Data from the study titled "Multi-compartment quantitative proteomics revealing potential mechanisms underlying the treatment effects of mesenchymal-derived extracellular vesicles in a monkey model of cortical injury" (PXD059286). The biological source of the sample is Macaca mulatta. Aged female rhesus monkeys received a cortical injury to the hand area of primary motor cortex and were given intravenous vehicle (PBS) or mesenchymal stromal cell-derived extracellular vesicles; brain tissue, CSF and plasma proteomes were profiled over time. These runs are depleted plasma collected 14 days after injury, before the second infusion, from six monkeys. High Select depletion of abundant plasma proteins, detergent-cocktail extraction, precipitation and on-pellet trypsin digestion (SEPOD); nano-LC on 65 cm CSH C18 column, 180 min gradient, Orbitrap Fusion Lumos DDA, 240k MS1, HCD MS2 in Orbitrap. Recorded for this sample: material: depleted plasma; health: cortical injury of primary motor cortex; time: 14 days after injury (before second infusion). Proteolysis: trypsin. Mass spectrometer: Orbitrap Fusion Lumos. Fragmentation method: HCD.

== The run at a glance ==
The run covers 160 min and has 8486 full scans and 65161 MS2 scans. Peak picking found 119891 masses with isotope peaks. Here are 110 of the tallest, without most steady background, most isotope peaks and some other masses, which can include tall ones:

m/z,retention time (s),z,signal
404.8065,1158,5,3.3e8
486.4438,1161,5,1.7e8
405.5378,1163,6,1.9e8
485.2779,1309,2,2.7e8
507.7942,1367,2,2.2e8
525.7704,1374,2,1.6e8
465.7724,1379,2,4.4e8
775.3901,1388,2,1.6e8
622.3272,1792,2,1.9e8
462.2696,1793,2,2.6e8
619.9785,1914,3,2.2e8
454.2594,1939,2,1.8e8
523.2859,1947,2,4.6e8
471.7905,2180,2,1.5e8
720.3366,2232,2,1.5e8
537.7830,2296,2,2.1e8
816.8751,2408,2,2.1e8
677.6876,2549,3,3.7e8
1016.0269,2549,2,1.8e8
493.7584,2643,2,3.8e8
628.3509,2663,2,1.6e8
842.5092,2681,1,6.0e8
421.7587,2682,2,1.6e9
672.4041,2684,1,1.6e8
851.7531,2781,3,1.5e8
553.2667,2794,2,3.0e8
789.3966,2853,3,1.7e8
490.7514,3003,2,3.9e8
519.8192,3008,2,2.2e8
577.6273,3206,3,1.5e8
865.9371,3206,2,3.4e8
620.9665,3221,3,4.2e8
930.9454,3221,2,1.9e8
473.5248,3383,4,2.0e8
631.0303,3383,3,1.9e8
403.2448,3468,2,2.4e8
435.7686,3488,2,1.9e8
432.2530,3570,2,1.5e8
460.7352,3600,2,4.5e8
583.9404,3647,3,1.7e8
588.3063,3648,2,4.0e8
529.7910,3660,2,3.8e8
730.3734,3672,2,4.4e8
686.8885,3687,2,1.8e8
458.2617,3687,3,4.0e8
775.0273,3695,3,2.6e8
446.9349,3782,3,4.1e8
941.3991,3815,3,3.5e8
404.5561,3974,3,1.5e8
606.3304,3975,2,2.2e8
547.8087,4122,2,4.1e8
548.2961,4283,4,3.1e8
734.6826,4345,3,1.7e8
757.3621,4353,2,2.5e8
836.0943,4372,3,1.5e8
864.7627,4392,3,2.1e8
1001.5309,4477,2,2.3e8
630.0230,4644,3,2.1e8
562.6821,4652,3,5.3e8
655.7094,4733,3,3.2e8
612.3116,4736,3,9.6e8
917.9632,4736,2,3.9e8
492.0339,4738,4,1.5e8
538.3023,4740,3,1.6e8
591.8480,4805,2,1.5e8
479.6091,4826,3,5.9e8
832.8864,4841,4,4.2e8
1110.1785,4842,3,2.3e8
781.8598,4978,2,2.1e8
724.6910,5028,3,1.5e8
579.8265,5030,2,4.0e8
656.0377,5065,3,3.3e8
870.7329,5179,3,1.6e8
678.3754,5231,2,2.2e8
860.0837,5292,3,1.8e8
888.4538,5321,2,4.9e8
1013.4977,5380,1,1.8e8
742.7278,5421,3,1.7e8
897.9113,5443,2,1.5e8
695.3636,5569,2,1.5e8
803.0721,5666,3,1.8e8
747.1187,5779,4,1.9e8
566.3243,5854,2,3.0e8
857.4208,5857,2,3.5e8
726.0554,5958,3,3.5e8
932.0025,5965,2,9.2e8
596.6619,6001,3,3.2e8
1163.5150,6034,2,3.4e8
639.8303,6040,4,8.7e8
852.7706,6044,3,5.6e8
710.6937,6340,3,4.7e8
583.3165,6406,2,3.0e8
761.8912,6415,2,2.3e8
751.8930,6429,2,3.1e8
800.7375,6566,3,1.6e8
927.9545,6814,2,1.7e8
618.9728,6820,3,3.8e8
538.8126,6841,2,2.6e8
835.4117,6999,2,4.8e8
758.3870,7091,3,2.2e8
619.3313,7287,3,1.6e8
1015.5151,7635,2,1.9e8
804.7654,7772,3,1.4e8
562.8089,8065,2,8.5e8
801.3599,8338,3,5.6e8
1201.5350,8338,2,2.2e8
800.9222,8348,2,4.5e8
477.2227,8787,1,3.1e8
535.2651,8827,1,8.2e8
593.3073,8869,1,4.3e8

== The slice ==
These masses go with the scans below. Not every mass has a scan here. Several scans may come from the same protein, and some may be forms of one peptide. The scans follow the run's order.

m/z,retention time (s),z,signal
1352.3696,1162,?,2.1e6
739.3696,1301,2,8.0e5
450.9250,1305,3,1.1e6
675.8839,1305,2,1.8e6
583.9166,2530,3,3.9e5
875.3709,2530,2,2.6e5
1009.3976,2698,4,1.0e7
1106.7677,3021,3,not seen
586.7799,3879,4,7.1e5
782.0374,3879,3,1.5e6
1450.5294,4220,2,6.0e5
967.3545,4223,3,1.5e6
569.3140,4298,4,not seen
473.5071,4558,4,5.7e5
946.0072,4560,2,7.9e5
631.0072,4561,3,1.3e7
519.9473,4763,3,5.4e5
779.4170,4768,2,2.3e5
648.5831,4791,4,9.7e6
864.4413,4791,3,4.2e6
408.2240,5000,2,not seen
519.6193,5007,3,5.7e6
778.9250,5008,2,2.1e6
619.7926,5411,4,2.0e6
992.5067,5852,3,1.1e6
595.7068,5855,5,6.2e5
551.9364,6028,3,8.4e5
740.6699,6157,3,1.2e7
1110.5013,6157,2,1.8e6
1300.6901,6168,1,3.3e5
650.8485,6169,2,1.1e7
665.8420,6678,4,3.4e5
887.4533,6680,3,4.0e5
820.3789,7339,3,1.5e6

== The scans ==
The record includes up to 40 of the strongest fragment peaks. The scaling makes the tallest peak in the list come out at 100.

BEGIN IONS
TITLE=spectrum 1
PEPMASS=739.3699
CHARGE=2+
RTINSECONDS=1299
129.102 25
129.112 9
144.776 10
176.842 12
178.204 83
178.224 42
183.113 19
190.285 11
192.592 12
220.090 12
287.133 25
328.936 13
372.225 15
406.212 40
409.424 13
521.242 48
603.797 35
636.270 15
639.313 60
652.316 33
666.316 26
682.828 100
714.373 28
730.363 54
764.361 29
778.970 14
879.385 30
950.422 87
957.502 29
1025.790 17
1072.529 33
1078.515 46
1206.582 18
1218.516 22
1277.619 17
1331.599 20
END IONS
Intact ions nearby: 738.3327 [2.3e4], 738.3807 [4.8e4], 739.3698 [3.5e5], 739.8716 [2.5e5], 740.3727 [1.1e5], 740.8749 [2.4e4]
Peak identities: 406.21 is y3, 521.24 is y4, 636.27 is y5, 764.36 is y6, 879.39 is y7, 950.42 is y8, 1078.52 is y9, 1206.58 is y11, 603.80 is y11(2+), 1277.62 is y12, 639.31 is y12(2+), 682.83 is y13(2+), 714.37 is b8, 957.50 is b10, 1072.53 is b11, 666.32 is b13(2+), 129.10 is y1-H2O, 183.11 is b2-H2O, 730.36 is prec-H2O(2+)
Proposed peptide: ISAGAKADKDDC(cam)VK (near certain)
Protein: Complement component C9 (C9, F7GRY2)

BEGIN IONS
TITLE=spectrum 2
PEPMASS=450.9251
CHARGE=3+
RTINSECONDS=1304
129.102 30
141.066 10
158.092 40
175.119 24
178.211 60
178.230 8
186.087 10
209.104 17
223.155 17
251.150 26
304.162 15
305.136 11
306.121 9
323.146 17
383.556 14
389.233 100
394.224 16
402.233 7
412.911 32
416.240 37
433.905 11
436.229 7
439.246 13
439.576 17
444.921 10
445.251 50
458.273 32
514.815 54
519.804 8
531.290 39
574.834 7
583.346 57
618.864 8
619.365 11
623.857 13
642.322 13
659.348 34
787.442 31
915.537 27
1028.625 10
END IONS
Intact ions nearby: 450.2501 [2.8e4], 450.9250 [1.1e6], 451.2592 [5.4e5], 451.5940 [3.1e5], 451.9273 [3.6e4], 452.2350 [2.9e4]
Peak identities: 175.12 is y1, 304.16 is y2, 531.29 is y4, 659.35 is y5, 787.44 is y6, 394.22 is y6(2+), 915.54 is y7, 458.27 is y7(2+), 1028.63 is y8, 514.82 is y8(2+), 583.35 is y9(2+), 389.23 is y9(3+), 618.86 is y10(2+), 412.91 is y10(3+), 186.09 is b2, 323.15 is b3, 436.23 is b4, 642.32 is y5-NH3, 574.83 is y9-NH3(2+), 305.14 is b3-H2O, 306.12 is b3-NH3, 402.23 is b7-NH3(2+), 158.09 is a2, 444.92 is prec-H2O(3+), 445.25 is prec-NH3(3+), 209.10 is int(AH), 223.16 is int(HL-CO), 251.15 is int(HL), 619.37 is y10(2+) iso1
Proposed peptide: NAHLKKQNLER (near certain)
Protein: Complement component C9 (C9, F7GRY2)

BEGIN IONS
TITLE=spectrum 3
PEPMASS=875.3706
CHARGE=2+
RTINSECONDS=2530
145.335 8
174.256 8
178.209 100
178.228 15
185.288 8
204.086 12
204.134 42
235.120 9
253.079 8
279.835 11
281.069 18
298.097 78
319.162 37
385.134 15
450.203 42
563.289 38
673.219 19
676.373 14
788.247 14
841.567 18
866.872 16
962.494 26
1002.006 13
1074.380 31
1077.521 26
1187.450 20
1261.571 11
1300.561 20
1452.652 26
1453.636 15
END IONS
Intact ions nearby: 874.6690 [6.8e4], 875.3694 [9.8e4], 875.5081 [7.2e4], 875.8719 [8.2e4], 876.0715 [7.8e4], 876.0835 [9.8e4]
Peak identities: 204.13 is y2, 319.16 is y3, 450.20 is y4, 563.29 is y5, 676.37 is y6, 962.49 is y10, 1077.52 is y11, 1452.65 is y14, 298.10 is b2, 385.13 is b3, 673.22 is b5, 788.25 is b6, 1074.38 is b10, 1187.45 is b11, 1300.56 is b12, 866.87 is prec-NH3(2+)
Proposed peptide: C(cam)HSC(cam)QN(deam)GGTAILMDGK (near certain)
Protein: Complement component C9 (C9, F7GRY2)

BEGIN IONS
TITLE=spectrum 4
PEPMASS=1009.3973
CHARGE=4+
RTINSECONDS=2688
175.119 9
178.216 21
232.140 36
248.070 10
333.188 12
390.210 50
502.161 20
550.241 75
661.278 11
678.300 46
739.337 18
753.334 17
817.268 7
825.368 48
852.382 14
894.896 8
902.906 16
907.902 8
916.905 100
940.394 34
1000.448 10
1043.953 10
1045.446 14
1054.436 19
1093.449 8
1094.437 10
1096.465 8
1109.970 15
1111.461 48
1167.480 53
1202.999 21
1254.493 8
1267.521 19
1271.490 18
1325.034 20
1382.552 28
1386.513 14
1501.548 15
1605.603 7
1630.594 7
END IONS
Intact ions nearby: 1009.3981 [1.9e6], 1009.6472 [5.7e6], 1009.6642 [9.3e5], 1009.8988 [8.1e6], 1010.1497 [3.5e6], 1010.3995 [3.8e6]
Peak identities: 175.12 is y1, 232.14 is y2, 333.19 is y3, 390.21 is y4, 550.24 is y5, 678.30 is y6, 825.37 is y7, 940.39 is y8, 1054.44 is y9, 1111.46 is y10, 1271.49 is y11, 1386.51 is y12, 1501.55 is y13, 1630.59 is y14, 248.07 is b2, 753.33 is b13(2+), 852.38 is b15(2+), 916.91 is b16(2+), 1045.45 is b18(2+), 1109.97 is b19(2+), 1167.48 is b20(2+), 1203.00 is b21(2+), 1267.52 is b22(2+), 1325.03 is b23(2+), 1382.55 is b24(2+), 1605.60 is b28(2+), 661.28 is y6-NH3, 1093.45 is y10-H2O, 1094.44 is y10-NH3, 907.90 is b16-H2O(2+), 502.16 is int(PC(cam)ED)
Proposed peptide: SC(cam)TDAVGDRRQC(cam)VPTEPC(cam)EDAEDDC(cam)GNDFQC(cam)GTGR (near certain)
Protein: Complement component C9 (C9, F7GRY2)

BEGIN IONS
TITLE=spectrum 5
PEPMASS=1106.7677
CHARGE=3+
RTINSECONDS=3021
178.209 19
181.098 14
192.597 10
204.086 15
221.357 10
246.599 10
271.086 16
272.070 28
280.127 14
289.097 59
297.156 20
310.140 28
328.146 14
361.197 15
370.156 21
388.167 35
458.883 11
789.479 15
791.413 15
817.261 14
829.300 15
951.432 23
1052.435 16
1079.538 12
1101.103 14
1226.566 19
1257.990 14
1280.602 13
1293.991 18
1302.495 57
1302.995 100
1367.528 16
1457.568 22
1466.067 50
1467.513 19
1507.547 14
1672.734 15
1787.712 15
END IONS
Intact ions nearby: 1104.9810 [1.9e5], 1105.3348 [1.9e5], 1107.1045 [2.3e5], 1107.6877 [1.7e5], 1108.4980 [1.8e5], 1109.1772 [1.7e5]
Peak identities: 791.41 is y7, 951.43 is y8, 1226.57 is y10, 1787.71 is y15, 1302.50 is y22(2+), 1466.07 is y25(2+), 289.10 is b2, 388.17 is b3, 1293.99 is y22-NH3(2+), 1457.57 is y25-NH3(2+), 271.09 is b2-H2O, 272.07 is b2-NH3, 370.16 is b3-H2O, 1101.10 is prec-NH3(3+), 310.14 is int(PTE-H2O), 328.15 is int(PTE), 1303.00 is y22(2+) iso1
Proposed peptide: QC(cam)VPTEPC(cam)EDAEDDC(cam)GNDFQC(cam)GTGRC(cam)IK (very likely)
Protein: Complement component C9 (C9, F7GRY2)

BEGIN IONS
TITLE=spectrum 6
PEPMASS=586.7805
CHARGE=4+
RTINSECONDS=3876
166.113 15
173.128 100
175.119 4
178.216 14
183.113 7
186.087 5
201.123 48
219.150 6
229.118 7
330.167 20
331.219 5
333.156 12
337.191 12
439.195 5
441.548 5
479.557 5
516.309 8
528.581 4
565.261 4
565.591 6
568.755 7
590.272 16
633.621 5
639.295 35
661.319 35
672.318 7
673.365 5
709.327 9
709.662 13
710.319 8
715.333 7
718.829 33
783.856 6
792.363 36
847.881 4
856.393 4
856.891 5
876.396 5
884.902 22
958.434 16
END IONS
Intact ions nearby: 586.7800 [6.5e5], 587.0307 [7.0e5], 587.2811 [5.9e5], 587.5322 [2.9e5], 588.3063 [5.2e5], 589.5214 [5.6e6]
Peak identities: 175.12 is y1, 331.22 is y2, 166.11 is y2(2+), 337.19 is y6(2+), 568.76 is y10(2+), 661.32 is y12(2+), 718.83 is y13(2+), 479.56 is y13(3+), 792.36 is y14(2+), 528.58 is y14(3+), 856.39 is y15(2+), 884.90 is y16(2+), 590.27 is y16(3+), 958.43 is y17(2+), 639.30 is y17(3+), 672.32 is y18(3+), 715.33 is y19(3+), 201.12 is b2, 330.17 is b3, 710.32 is y13-NH3(2+), 783.86 is y14-NH3(2+), 847.88 is y15-NH3(2+), 876.40 is y16-NH3(2+), 183.11 is b2-H2O, 173.13 is a2, 186.09 is int(GQ), 229.12 is int(EV), 333.16 is int(FGQ), 856.89 is y15(2+) iso1
Proposed peptide: SIEVFGQFN(deam)GKSC(cam)TDAVGDRR (near certain)
Protein: Complement component C9 (C9, F7GRY2)

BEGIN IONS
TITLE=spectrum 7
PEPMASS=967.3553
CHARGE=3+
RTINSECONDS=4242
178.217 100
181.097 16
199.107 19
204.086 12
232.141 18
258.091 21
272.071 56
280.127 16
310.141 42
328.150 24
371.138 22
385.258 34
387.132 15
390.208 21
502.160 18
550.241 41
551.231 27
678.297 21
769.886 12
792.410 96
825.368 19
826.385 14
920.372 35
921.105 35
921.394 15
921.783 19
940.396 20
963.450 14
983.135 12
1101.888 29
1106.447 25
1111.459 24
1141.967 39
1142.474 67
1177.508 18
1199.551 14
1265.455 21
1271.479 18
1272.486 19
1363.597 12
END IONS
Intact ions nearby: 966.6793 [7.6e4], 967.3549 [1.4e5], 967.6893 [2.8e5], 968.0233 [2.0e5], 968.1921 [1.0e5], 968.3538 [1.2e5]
Relative to scan 4, the neutral mass is about 1134.52 Da lighter. The peaks in common include scan 4's y2, y4, y5, y6, y7, y8, y10 and y11.
Peak identities: 232.14 is y2, 390.21 is y4, 550.24 is y5, 678.30 is y6, 825.37 is y7, 940.40 is y8, 1111.46 is y10, 1271.48 is y11, 1101.89 is y19(2+), 1265.46 is y22(2+), 272.07 is b2, 371.14 is b3, 551.23 is b5-H2O, 310.14 is int(PTE-H2O), 328.15 is int(PTE), 387.13 is int(EPC(cam)), 502.16 is int(PC(cam)ED), 1272.49 is y11 iso1
Proposed peptide: (pyro)-QC(cam)VPTEPC(cam)EDAEDDC(cam)GNDFQC(cam)GTGR (very likely)
Protein: Complement component C9 (C9, F7GRY2)

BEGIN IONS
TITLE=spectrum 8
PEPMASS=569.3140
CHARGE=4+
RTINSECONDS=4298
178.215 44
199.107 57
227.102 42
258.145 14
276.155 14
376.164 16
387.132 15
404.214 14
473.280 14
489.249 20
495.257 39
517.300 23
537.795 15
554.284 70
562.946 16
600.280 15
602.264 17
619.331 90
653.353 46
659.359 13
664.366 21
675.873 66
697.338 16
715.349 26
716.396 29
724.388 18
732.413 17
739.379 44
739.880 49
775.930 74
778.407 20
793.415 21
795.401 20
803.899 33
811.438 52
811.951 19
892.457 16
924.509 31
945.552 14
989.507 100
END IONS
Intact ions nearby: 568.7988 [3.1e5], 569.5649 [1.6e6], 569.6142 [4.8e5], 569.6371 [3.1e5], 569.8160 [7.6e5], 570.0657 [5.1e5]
Peak identities: 716.40 is y6, 945.55 is y8, 473.28 is y8(2+), 537.80 is y9(2+), 619.33 is y10(2+), 675.87 is y11(2+), 732.41 is y12(2+), 775.93 is y13(2+), 811.44 is y14(2+), 554.28 is b4, 653.35 is b5, 724.39 is b6, 924.51 is b8, 793.42 is b7-H2O, 258.15 is int(EK)
Proposed peptide: RPWNVASLIYETKGEKNLR (near certain)
Protein: Complement component C9 (C9, F7GRY2)

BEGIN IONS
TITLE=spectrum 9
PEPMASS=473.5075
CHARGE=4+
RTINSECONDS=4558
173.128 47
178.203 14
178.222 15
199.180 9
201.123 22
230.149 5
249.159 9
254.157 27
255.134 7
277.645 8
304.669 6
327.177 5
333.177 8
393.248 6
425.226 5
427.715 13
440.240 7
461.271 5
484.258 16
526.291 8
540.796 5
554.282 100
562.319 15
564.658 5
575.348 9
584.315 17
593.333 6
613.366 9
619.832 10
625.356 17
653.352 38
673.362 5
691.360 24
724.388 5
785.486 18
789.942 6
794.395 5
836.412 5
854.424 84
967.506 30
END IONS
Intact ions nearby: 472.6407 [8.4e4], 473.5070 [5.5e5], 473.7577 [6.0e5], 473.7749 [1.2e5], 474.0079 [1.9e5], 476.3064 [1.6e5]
Relative to scan 8, this peptide measures about 383.23 Da lighter. The peaks in common include scan 8's b4, b5 and b6. Shifted by that mass, divided by the ion's charge: scan 8's y6 to 333.18 (y3 here), y8 to 562.32 (y5 here), y10(2+) to 427.72 (y7(2+) here), y11(2+) to 484.26 (y8(2+) here), y12(2+) to 540.80 (y9(2+) here).
Peak identities: 333.18 is y3, 461.27 is y4, 562.32 is y5, 691.36 is y6, 854.42 is y7, 427.72 is y7(2+), 967.51 is y8, 484.26 is y8(2+), 540.80 is y9(2+), 584.32 is y10(2+), 619.83 is y11(2+), 254.16 is b2, 440.24 is b3, 554.28 is b4, 277.65 is b4(2+), 653.35 is b5, 327.18 is b5(2+), 724.39 is b6, 836.41 is y7-H2O, 794.40 is b7-NH3, 526.29 is a4, 625.36 is a5, 173.13 is int(SL-CO), 201.12 is int(SL), 230.15 is int(TK)
Proposed peptide: RPWNVASLIYETKGEK (near certain)
Protein: Complement component C9 (C9, F7GRY2)

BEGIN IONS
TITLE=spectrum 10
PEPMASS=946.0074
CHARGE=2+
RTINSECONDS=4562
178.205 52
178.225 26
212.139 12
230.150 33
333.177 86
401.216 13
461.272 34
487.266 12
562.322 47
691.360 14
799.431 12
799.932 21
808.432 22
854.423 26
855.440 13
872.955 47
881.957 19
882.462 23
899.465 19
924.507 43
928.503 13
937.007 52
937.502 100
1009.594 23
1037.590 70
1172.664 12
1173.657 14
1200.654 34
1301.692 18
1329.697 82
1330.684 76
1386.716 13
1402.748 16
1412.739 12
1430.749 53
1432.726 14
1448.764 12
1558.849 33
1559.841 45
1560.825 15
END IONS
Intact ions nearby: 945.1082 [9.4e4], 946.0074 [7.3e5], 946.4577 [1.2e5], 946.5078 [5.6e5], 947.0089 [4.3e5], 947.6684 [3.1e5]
The same neutral mass as scan 9, at another charge and at about the same time. Shared peaks include that scan's y3, y4, y5, y6 and y7.
Peak identities: 333.18 is y3, 461.27 is y4, 562.32 is y5, 691.36 is y6, 854.42 is y7, 924.51 is b8, 1037.59 is b9, 1200.65 is b10, 1329.70 is b11, 1430.75 is b12, 1558.85 is b13, 808.43 is b14(2+), 872.96 is b15(2+), 1412.74 is b12-H2O, 799.43 is b14-H2O(2+), 1009.59 is a9, 1172.66 is a10, 1402.75 is a12, 937.01 is prec-H2O(2+), 937.50 is prec-NH3(2+), 212.14 is int(TK-H2O), 230.15 is int(TK), 799.93 is b14-H2O(2+) iso1, 1173.66 is a10 iso1, 1559.84 is b13 iso1
Proposed peptide: RPWNVASLIYETKGEK (near certain)
Protein: Complement component C9 (C9, F7GRY2)

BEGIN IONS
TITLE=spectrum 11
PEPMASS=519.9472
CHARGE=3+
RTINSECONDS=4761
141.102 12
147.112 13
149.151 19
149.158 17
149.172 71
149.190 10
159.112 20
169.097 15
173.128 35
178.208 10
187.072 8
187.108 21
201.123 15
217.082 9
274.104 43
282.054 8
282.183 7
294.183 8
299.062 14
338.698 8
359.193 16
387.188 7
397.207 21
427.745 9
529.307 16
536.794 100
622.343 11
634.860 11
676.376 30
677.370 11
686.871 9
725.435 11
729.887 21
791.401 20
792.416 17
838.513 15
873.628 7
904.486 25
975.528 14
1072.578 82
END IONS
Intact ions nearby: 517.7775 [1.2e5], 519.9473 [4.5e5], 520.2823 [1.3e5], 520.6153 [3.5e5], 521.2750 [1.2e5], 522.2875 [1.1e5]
Peak identities: 147.11 is y1, 529.31 is y4, 676.38 is y5, 338.70 is y5(2+), 791.40 is y6, 904.49 is y7, 975.53 is y8, 1072.58 is y9, 536.79 is y9(2+), 729.89 is y13(2+), 187.11 is b2, 677.37 is y12-H2O(2+), 169.10 is b2-H2O, 159.11 is a2, 187.07 is int(EG), 217.08 is int(SE), 274.10 is int(SEG), 282.18 is int(LPA), 387.19 is int(SEGL), 397.21 is int(EGLP)
Proposed peptide: VSEGLPALDFPREK (near certain)
Protein: Complement component C9 (C9, F7GRY2)

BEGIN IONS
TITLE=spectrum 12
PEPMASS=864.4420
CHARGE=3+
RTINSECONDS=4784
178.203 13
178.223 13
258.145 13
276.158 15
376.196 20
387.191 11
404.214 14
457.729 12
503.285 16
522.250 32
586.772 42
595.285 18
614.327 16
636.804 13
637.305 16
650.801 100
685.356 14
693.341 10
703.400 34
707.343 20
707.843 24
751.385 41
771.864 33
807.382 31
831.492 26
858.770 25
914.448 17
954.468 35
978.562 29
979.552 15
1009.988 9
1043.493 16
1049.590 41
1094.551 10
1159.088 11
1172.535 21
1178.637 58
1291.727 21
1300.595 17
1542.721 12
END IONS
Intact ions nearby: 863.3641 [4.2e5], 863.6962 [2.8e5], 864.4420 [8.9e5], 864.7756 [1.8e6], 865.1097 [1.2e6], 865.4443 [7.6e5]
Peak identities: 276.16 is y2, 404.21 is y3, 503.29 is y4, 703.40 is y6, 831.49 is y7, 978.56 is y8, 1178.64 is y10, 1291.73 is y11, 614.33 is b5, 751.39 is b6, 376.20 is b6(2+), 914.45 is b7, 457.73 is b7(2+), 1043.49 is b8, 522.25 is b8(2+), 1172.54 is b9, 586.77 is b9(2+), 1300.60 is b10, 650.80 is b10(2+), 707.34 is b11(2+), 1542.72 is b12, 771.86 is b12(2+), 807.38 is b13(2+), 1094.55 is b18(2+), 258.15 is y2-H2O, 387.19 is y3-NH3, 858.77 is prec-NH3(3+), 707.84 is b11(2+) iso1
Proposed peptide: NLRTEHYEEQIEAFKSIVQEK (near certain)
Protein: Complement component C9 (C9, F7GRY2)

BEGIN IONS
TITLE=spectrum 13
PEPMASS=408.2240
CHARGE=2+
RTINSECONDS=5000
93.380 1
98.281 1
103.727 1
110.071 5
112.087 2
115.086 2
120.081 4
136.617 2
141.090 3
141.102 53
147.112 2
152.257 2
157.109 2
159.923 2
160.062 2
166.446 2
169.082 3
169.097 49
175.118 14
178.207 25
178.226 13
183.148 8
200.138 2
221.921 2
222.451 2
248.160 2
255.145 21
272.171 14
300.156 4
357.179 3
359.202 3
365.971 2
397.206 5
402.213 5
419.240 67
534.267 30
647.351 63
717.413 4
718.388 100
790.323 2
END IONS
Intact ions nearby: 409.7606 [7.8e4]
Peak identities: 175.12 is y1, 272.17 is y2, 419.24 is y3, 534.27 is y4, 647.35 is y5, 718.39 is y6, 169.10 is b2, 397.21 is b4, 157.11 is y1-H2O, 255.15 is y2-NH3, 402.21 is y3-NH3, 141.10 is a2, 300.16 is int(ALD), 112.09 is immonium R-NH3, 120.08 is immonium F
Proposed peptide: PALDFPR (near certain)
Protein: Complement component C9 (C9, F7GRY2)

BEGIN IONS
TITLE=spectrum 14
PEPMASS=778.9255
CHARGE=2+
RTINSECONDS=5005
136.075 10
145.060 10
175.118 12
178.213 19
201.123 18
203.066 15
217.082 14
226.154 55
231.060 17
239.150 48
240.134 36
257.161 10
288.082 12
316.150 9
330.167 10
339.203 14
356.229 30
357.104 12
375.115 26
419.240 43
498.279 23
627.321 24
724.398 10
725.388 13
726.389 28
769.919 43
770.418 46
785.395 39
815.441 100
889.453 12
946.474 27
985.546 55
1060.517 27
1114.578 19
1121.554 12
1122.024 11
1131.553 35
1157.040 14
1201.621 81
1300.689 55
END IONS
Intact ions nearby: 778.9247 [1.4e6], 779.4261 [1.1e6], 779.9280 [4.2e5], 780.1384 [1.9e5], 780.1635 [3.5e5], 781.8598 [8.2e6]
Peak identities: 175.12 is y1, 419.24 is y3, 815.44 is y7, 985.55 is y9, 1201.62 is y11, 1300.69 is y12, 257.16 is b2, 356.23 is b3, 239.15 is b2-H2O, 240.13 is b2-NH3, 339.20 is b3-NH3, 724.40 is b7-H2O, 725.39 is b7-NH3, 769.92 is prec-H2O(2+), 770.42 is prec-NH3(2+), 217.08 is int(SE), 316.15 is int(VSE)
Proposed peptide: QKVSEGLPALDFPR (near certain)
Protein: Complement component C9 (C9, F7GRY2)

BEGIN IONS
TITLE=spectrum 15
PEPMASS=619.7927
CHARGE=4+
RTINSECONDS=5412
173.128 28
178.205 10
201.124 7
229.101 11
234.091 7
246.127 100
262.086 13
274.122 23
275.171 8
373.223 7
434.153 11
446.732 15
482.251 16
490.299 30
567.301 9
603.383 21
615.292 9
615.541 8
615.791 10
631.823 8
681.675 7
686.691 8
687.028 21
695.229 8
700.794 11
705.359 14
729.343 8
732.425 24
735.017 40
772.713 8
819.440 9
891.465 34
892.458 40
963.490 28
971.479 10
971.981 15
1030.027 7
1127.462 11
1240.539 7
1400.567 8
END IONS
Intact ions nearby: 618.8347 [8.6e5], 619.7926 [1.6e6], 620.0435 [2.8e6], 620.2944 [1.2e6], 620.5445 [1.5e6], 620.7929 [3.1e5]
Peak identities: 275.17 is y2, 490.30 is y4, 603.38 is y5, 732.43 is y6, 892.46 is y7, 446.73 is y7(2+), 963.49 is y8, 482.25 is y8(2+), 567.30 is y10(2+), 631.82 is y11(2+), 705.36 is y12(2+), 891.47 is y15(2+), 971.48 is y16(2+), 681.68 is y17(3+), 735.02 is y18(3+), 772.71 is y19(3+), 274.12 is b2, 434.15 is b3, 695.23 is b5, 700.79 is b11(2+), 246.13 is a2, 615.29 is prec-H2O(4+), 615.54 is prec-NH3(4+), 173.13 is int(IS-CO), 201.12 is int(IS), 234.09 is int(C(cam)T-CO), 262.09 is int(C(cam)T), 373.22 is int(PFK), 615.79 is prec-NH3(4+) iso1, 971.98 is y16(2+) iso1
Proposed peptide: C(cam)LC(cam)TC(cam)PFKFEGIAC(cam)EISKQK (near certain)
Protein: Complement component C9 (C9, F7GRY2)

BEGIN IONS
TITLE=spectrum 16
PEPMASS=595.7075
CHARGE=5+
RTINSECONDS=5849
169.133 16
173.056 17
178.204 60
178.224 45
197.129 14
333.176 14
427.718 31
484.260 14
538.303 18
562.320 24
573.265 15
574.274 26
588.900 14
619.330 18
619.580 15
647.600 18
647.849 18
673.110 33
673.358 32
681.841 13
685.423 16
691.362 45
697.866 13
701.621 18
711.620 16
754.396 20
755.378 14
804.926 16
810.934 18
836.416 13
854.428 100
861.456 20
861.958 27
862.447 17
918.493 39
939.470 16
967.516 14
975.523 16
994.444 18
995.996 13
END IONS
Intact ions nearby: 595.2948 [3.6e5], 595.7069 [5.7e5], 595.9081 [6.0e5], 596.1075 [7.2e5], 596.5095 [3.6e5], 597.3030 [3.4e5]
Relative to scan 9, the neutral mass is about 1083.50 Da heavier. Shared peaks include scan 9's y3, y5, y6, y7, y7(2+), y8 and y8(2+).
Peak identities: 333.18 is y3, 562.32 is y5, 691.36 is y6, 854.43 is y7, 427.72 is y7(2+), 967.52 is y8, 484.26 is y8(2+), 173.06 is b2, 673.36 is y6-H2O, 836.42 is y7-H2O, 996.00 is b17-NH3(2+)
Proposed peptide: DGNTLTYYRRPWNVASLIYETKGEK (very likely)
Protein: Complement component C9 (C9, F7GRY2)

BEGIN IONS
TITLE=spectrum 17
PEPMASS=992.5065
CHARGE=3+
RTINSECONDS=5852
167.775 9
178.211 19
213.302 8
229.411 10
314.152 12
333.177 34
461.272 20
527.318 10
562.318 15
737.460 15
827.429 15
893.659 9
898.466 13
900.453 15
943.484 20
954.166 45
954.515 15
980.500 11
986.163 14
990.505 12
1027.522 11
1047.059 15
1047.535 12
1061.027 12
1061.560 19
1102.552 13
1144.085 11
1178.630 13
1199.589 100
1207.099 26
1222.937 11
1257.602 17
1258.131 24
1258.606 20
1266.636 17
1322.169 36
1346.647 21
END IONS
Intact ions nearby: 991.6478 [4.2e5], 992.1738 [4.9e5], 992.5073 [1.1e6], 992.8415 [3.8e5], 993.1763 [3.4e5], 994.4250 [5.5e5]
Peak identities: 333.18 is y3, 461.27 is y4, 562.32 is y5, 1207.10 is b20(2+), 1257.60 is b21(2+), 986.16 is prec-H2O(3+)
Proposed peptide: DGNTLTYYRRPWNVASLIYETKGEK as its M+1 isotope (toss-up)
Protein: Complement component C9 (C9, F7GRY2), if the peptide is right

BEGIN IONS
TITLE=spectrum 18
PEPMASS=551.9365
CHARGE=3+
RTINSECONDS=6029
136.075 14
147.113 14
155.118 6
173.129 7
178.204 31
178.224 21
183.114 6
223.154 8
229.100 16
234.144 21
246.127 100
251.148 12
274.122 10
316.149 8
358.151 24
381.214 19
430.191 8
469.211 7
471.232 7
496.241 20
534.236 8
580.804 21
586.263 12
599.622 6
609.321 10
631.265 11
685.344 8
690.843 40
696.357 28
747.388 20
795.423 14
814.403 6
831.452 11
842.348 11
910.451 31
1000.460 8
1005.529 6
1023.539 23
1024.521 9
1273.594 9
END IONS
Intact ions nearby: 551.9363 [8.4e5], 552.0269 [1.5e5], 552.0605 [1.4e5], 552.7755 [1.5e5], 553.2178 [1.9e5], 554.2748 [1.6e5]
Peak identities: 147.11 is y1, 234.14 is y2, 381.21 is y3, 496.24 is y4, 609.32 is y5, 696.36 is y6, 795.42 is y7, 910.45 is y8, 1023.54 is y9, 580.80 is y10(2+), 690.84 is y12(2+), 747.39 is y13(2+), 274.12 is b2, 631.27 is b5, 430.19 is b7(2+), 1273.59 is b11, 1005.53 is y9-H2O, 246.13 is a2, 223.15 is int(HL-CO), 251.15 is int(HL), 316.15 is int(SLD), 358.15 is int(GYH), 471.23 is int(LGYH), 136.08 is immonium Y
Proposed peptide: C(cam)LGYHLDVSLDFSK (near certain)
Protein: Complement component C9 (C9, F7GRY2)

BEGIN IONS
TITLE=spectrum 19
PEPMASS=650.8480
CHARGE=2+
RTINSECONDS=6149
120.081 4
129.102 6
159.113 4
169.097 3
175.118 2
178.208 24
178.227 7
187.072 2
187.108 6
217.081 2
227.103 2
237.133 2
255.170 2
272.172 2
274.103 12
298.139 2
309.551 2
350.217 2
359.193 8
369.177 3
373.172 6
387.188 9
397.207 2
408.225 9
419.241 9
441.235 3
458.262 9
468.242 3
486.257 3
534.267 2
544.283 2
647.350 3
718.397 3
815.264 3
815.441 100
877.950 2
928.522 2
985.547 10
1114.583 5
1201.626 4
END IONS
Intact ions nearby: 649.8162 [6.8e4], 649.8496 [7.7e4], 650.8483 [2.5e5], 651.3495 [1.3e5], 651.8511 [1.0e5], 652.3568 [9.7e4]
Relative to scan 14, this peptide measures about 256.16 Da lighter. Shared peaks include scan 14's y1, y3, y7, y9 and y11.
Peak identities: 175.12 is y1, 272.17 is y2, 419.24 is y3, 534.27 is y4, 647.35 is y5, 815.44 is y7, 408.23 is y7(2+), 928.52 is y8, 985.55 is y9, 1114.58 is y10, 1201.63 is y11, 187.11 is b2, 373.17 is b4, 486.26 is b5, 169.10 is b2-H2O, 298.14 is b3-H2O, 468.24 is b5-H2O, 159.11 is a2, 458.26 is a5, 187.07 is int(EG), 217.08 is int(SE), 274.10 is int(SEG), 387.19 is int(SEGL), 397.21 is int(EGLP), 120.08 is immonium F
Proposed peptide: VSEGLPALDFPR (near certain)
Protein: Complement component C9 (C9, F7GRY2)

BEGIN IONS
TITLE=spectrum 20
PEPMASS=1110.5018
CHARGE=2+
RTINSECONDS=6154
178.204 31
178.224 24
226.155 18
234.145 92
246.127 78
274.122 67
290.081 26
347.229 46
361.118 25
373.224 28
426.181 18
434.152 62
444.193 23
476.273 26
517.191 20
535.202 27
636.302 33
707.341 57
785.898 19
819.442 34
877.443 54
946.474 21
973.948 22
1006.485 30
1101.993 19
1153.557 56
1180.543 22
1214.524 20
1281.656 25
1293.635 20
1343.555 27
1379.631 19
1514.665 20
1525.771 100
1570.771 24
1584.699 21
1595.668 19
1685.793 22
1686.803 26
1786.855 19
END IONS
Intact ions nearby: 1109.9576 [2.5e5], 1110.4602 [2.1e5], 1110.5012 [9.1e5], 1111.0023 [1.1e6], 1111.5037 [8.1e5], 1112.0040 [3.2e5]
Compared with scan 15, the neutral mass is about 256.15 Da lighter. Recurring here: scan 15's b2 and b3. Moved by the same mass: scan 15's y4 to 234.15 (y2 here), y5 to 347.23 (y3 here), y6 to 476.27 (y4 here), y7 to 636.30 (y5 here), y8 to 707.34 (y6 here).
Peak identities: 234.15 is y2, 347.23 is y3, 476.27 is y4, 636.30 is y5, 707.34 is y6, 877.44 is y8, 1006.49 is y9, 1153.56 is y10, 1281.66 is y11, 1525.77 is y13, 1685.79 is y14, 1786.86 is y15, 973.95 is y16(2+), 274.12 is b2, 434.15 is b3, 535.20 is b4, 1214.52 is b9, 1343.56 is b10, 1584.70 is b13, 517.19 is b4-H2O, 246.13 is a2, 1101.99 is prec-NH3(2+), 290.08 is int(C(cam)E), 361.12 is int(AC(cam)E), 373.22 is int(PFK), 1686.80 is y14 iso1
Proposed peptide: C(cam)LC(cam)TC(cam)PFKFEGIAC(cam)EISK (near certain)
Protein: Complement component C9 (C9, F7GRY2)

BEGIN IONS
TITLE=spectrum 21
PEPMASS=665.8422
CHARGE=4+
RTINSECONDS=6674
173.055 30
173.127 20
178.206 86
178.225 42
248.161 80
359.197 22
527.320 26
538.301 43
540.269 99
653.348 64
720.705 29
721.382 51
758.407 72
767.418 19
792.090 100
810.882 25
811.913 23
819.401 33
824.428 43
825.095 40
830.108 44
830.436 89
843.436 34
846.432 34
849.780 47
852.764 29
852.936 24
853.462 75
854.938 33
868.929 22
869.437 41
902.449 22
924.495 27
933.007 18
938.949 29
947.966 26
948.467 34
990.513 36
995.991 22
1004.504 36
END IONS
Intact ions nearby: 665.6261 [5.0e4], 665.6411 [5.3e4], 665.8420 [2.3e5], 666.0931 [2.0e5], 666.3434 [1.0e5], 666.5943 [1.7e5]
Relative to scan 16, the neutral mass is about 314.16 Da lighter. Shared peaks include that scan's b2. Shifted by that mass: scan 16's y5 to 248.16 (y2 here), y7 to 540.27 (y4 here), y8 to 653.35 (y5 here).
Peak identities: 248.16 is y2, 540.27 is y4, 653.35 is y5, 853.46 is y7, 924.50 is y8, 720.71 is y17(3+), 758.41 is y18(3+), 792.09 is y19(3+), 830.11 is y20(3+), 173.06 is b2, 819.40 is b13(2+), 868.93 is b14(2+), 947.97 is b16(2+), 1004.50 is b17(2+), 359.20 is y3-H2O, 810.88 is b13-NH3(2+), 938.95 is b16-H2O(2+), 995.99 is b17-NH3(2+), 830.44 is y20(3+) iso1, 869.44 is b14(2+) iso1, 948.47 is b16(2+) iso1
Proposed peptide: DGNTLTYYRRPWNVASLIYETK (near certain)
Protein: Complement component C9 (C9, F7GRY2)

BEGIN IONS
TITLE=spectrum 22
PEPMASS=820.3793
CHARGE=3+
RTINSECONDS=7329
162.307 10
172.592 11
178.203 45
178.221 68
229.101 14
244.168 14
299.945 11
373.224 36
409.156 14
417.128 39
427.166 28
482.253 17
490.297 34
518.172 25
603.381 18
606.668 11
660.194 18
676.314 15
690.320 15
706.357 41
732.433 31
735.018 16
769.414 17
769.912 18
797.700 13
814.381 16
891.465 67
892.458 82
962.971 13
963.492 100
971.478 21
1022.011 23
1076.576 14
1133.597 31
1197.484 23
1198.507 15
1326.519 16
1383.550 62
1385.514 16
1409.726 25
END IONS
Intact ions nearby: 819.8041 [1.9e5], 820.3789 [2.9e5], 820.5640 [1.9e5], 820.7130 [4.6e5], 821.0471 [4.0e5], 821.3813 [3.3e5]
Against scan 15, this peptide measures about 17.03 Da lighter. The peaks in common include that scan's y5, y6, y7, y8, y8(2+), y15(2+), y16(2+) and y18(3+). Shifted by that mass: scan 15's b3 to 417.13.
Peak identities: 490.30 is y4, 603.38 is y5, 732.43 is y6, 892.46 is y7, 963.49 is y8, 482.25 is y8(2+), 1076.58 is y9, 1133.60 is y10, 1409.73 is y12, 769.41 is y13(2+), 891.47 is y15(2+), 971.48 is y16(2+), 1022.01 is y17(2+), 735.02 is y18(3+), 417.13 is b3, 518.17 is b4, 1197.48 is b9, 1326.52 is b10, 1383.55 is b11, 962.97 is y16-NH3(2+), 660.19 is b5-H2O, 229.10 is a2, 814.38 is prec-H2O(3+), 373.22 is int(PFK), 706.36 is int(PFKFEG), 769.91 is y13(2+) iso1
Proposed peptide: C(pyrocam)LC(cam)TC(cam)PFKFEGIAC(cam)EISKQK (likely)
Protein: Complement component C9 (C9, F7GRY2), if the peptide is right

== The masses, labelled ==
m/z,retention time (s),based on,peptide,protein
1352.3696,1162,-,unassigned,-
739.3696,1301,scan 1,ISAGAKADKDDC(cam)VK,Complement component C9 (F7GRY2)
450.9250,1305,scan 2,NAHLKKQNLER,Complement component C9 (F7GRY2)
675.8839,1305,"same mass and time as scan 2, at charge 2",NAHLKKQNLER,Complement component C9 (F7GRY2)
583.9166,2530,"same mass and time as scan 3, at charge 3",C(cam)HSC(cam)QN(deam)GGTAILMDGK,Complement component C9 (F7GRY2)
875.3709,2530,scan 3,C(cam)HSC(cam)QN(deam)GGTAILMDGK,Complement component C9 (F7GRY2)
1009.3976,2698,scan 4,SC(cam)TDAVGDRRQC(cam)VPTEPC(cam)EDAEDDC(cam)GNDFQC(cam)GTGR,Complement component C9 (F7GRY2)
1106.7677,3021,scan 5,QC(cam)VPTEPC(cam)EDAEDDC(cam)GNDFQC(cam)GTGRC(cam)IK,Complement component C9 (F7GRY2)
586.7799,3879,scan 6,SIEVFGQFN(deam)GKSC(cam)TDAVGDRR,Complement component C9 (F7GRY2)
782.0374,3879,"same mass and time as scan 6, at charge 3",SIEVFGQFN(deam)GKSC(cam)TDAVGDRR,Complement component C9 (F7GRY2)
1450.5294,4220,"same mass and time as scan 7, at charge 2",(pyro)-QC(cam)VPTEPC(cam)EDAEDDC(cam)GNDFQC(cam)GTGR,Complement component C9 (F7GRY2)
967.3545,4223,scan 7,(pyro)-QC(cam)VPTEPC(cam)EDAEDDC(cam)GNDFQC(cam)GTGR,Complement component C9 (F7GRY2)
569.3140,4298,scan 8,RPWNVASLIYETKGEKNLR,Complement component C9 (F7GRY2)
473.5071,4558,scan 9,RPWNVASLIYETKGEK,Complement component C9 (F7GRY2)
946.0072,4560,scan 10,RPWNVASLIYETKGEK,Complement component C9 (F7GRY2)
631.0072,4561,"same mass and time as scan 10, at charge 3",RPWNVASLIYETKGEK,Complement component C9 (F7GRY2)
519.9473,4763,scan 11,VSEGLPALDFPREK,Complement component C9 (F7GRY2)
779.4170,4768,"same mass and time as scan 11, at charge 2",VSEGLPALDFPREK,Complement component C9 (F7GRY2)
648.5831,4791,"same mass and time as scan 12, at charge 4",NLRTEHYEEQIEAFKSIVQEK,Complement component C9 (F7GRY2)
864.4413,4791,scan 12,NLRTEHYEEQIEAFKSIVQEK,Complement component C9 (F7GRY2)
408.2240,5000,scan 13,PALDFPR,Complement component C9 (F7GRY2)
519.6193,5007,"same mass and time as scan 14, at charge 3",QKVSEGLPALDFPR,Complement component C9 (F7GRY2)
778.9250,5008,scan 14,QKVSEGLPALDFPR,Complement component C9 (F7GRY2)
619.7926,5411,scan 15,C(cam)LC(cam)TC(cam)PFKFEGIAC(cam)EISKQK,Complement component C9 (F7GRY2)
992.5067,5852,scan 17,DGNTLTYYRRPWNVASLIYETKGEK as its M+1 isotope (uncertain),"Complement component C9 (F7GRY2), if the peptide is right"
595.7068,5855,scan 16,DGNTLTYYRRPWNVASLIYETKGEK,Complement component C9 (F7GRY2)
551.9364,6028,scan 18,C(cam)LGYHLDVSLDFSK,Complement component C9 (F7GRY2)
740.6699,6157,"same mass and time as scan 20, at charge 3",C(cam)LC(cam)TC(cam)PFKFEGIAC(cam)EISK,Complement component C9 (F7GRY2)
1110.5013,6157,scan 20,C(cam)LC(cam)TC(cam)PFKFEGIAC(cam)EISK,Complement component C9 (F7GRY2)
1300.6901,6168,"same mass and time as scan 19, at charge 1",VSEGLPALDFPR,Complement component C9 (F7GRY2)
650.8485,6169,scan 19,VSEGLPALDFPR,Complement component C9 (F7GRY2)
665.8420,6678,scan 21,DGNTLTYYRRPWNVASLIYETK,Complement component C9 (F7GRY2)
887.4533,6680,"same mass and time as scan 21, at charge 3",DGNTLTYYRRPWNVASLIYETK,Complement component C9 (F7GRY2)
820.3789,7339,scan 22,C(pyrocam)LC(cam)TC(cam)PFKFEGIAC(cam)EISKQK (uncertain),"Complement component C9 (F7GRY2), if the peptide is right"

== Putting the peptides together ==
- Scans 1, 2, 3, 4, 5, 6, 7, 8, 9, 10, 11, 12, 13, 14, 15, 16, 18, 19, 20 and 21: 19 peptides of Complement component C9 (C9, F7GRY2). These scans cover residues 66-114, 186-231, 382-409, 488-498 and 512-561 of its 561 residues. Scans 17 and 22 may belong here too.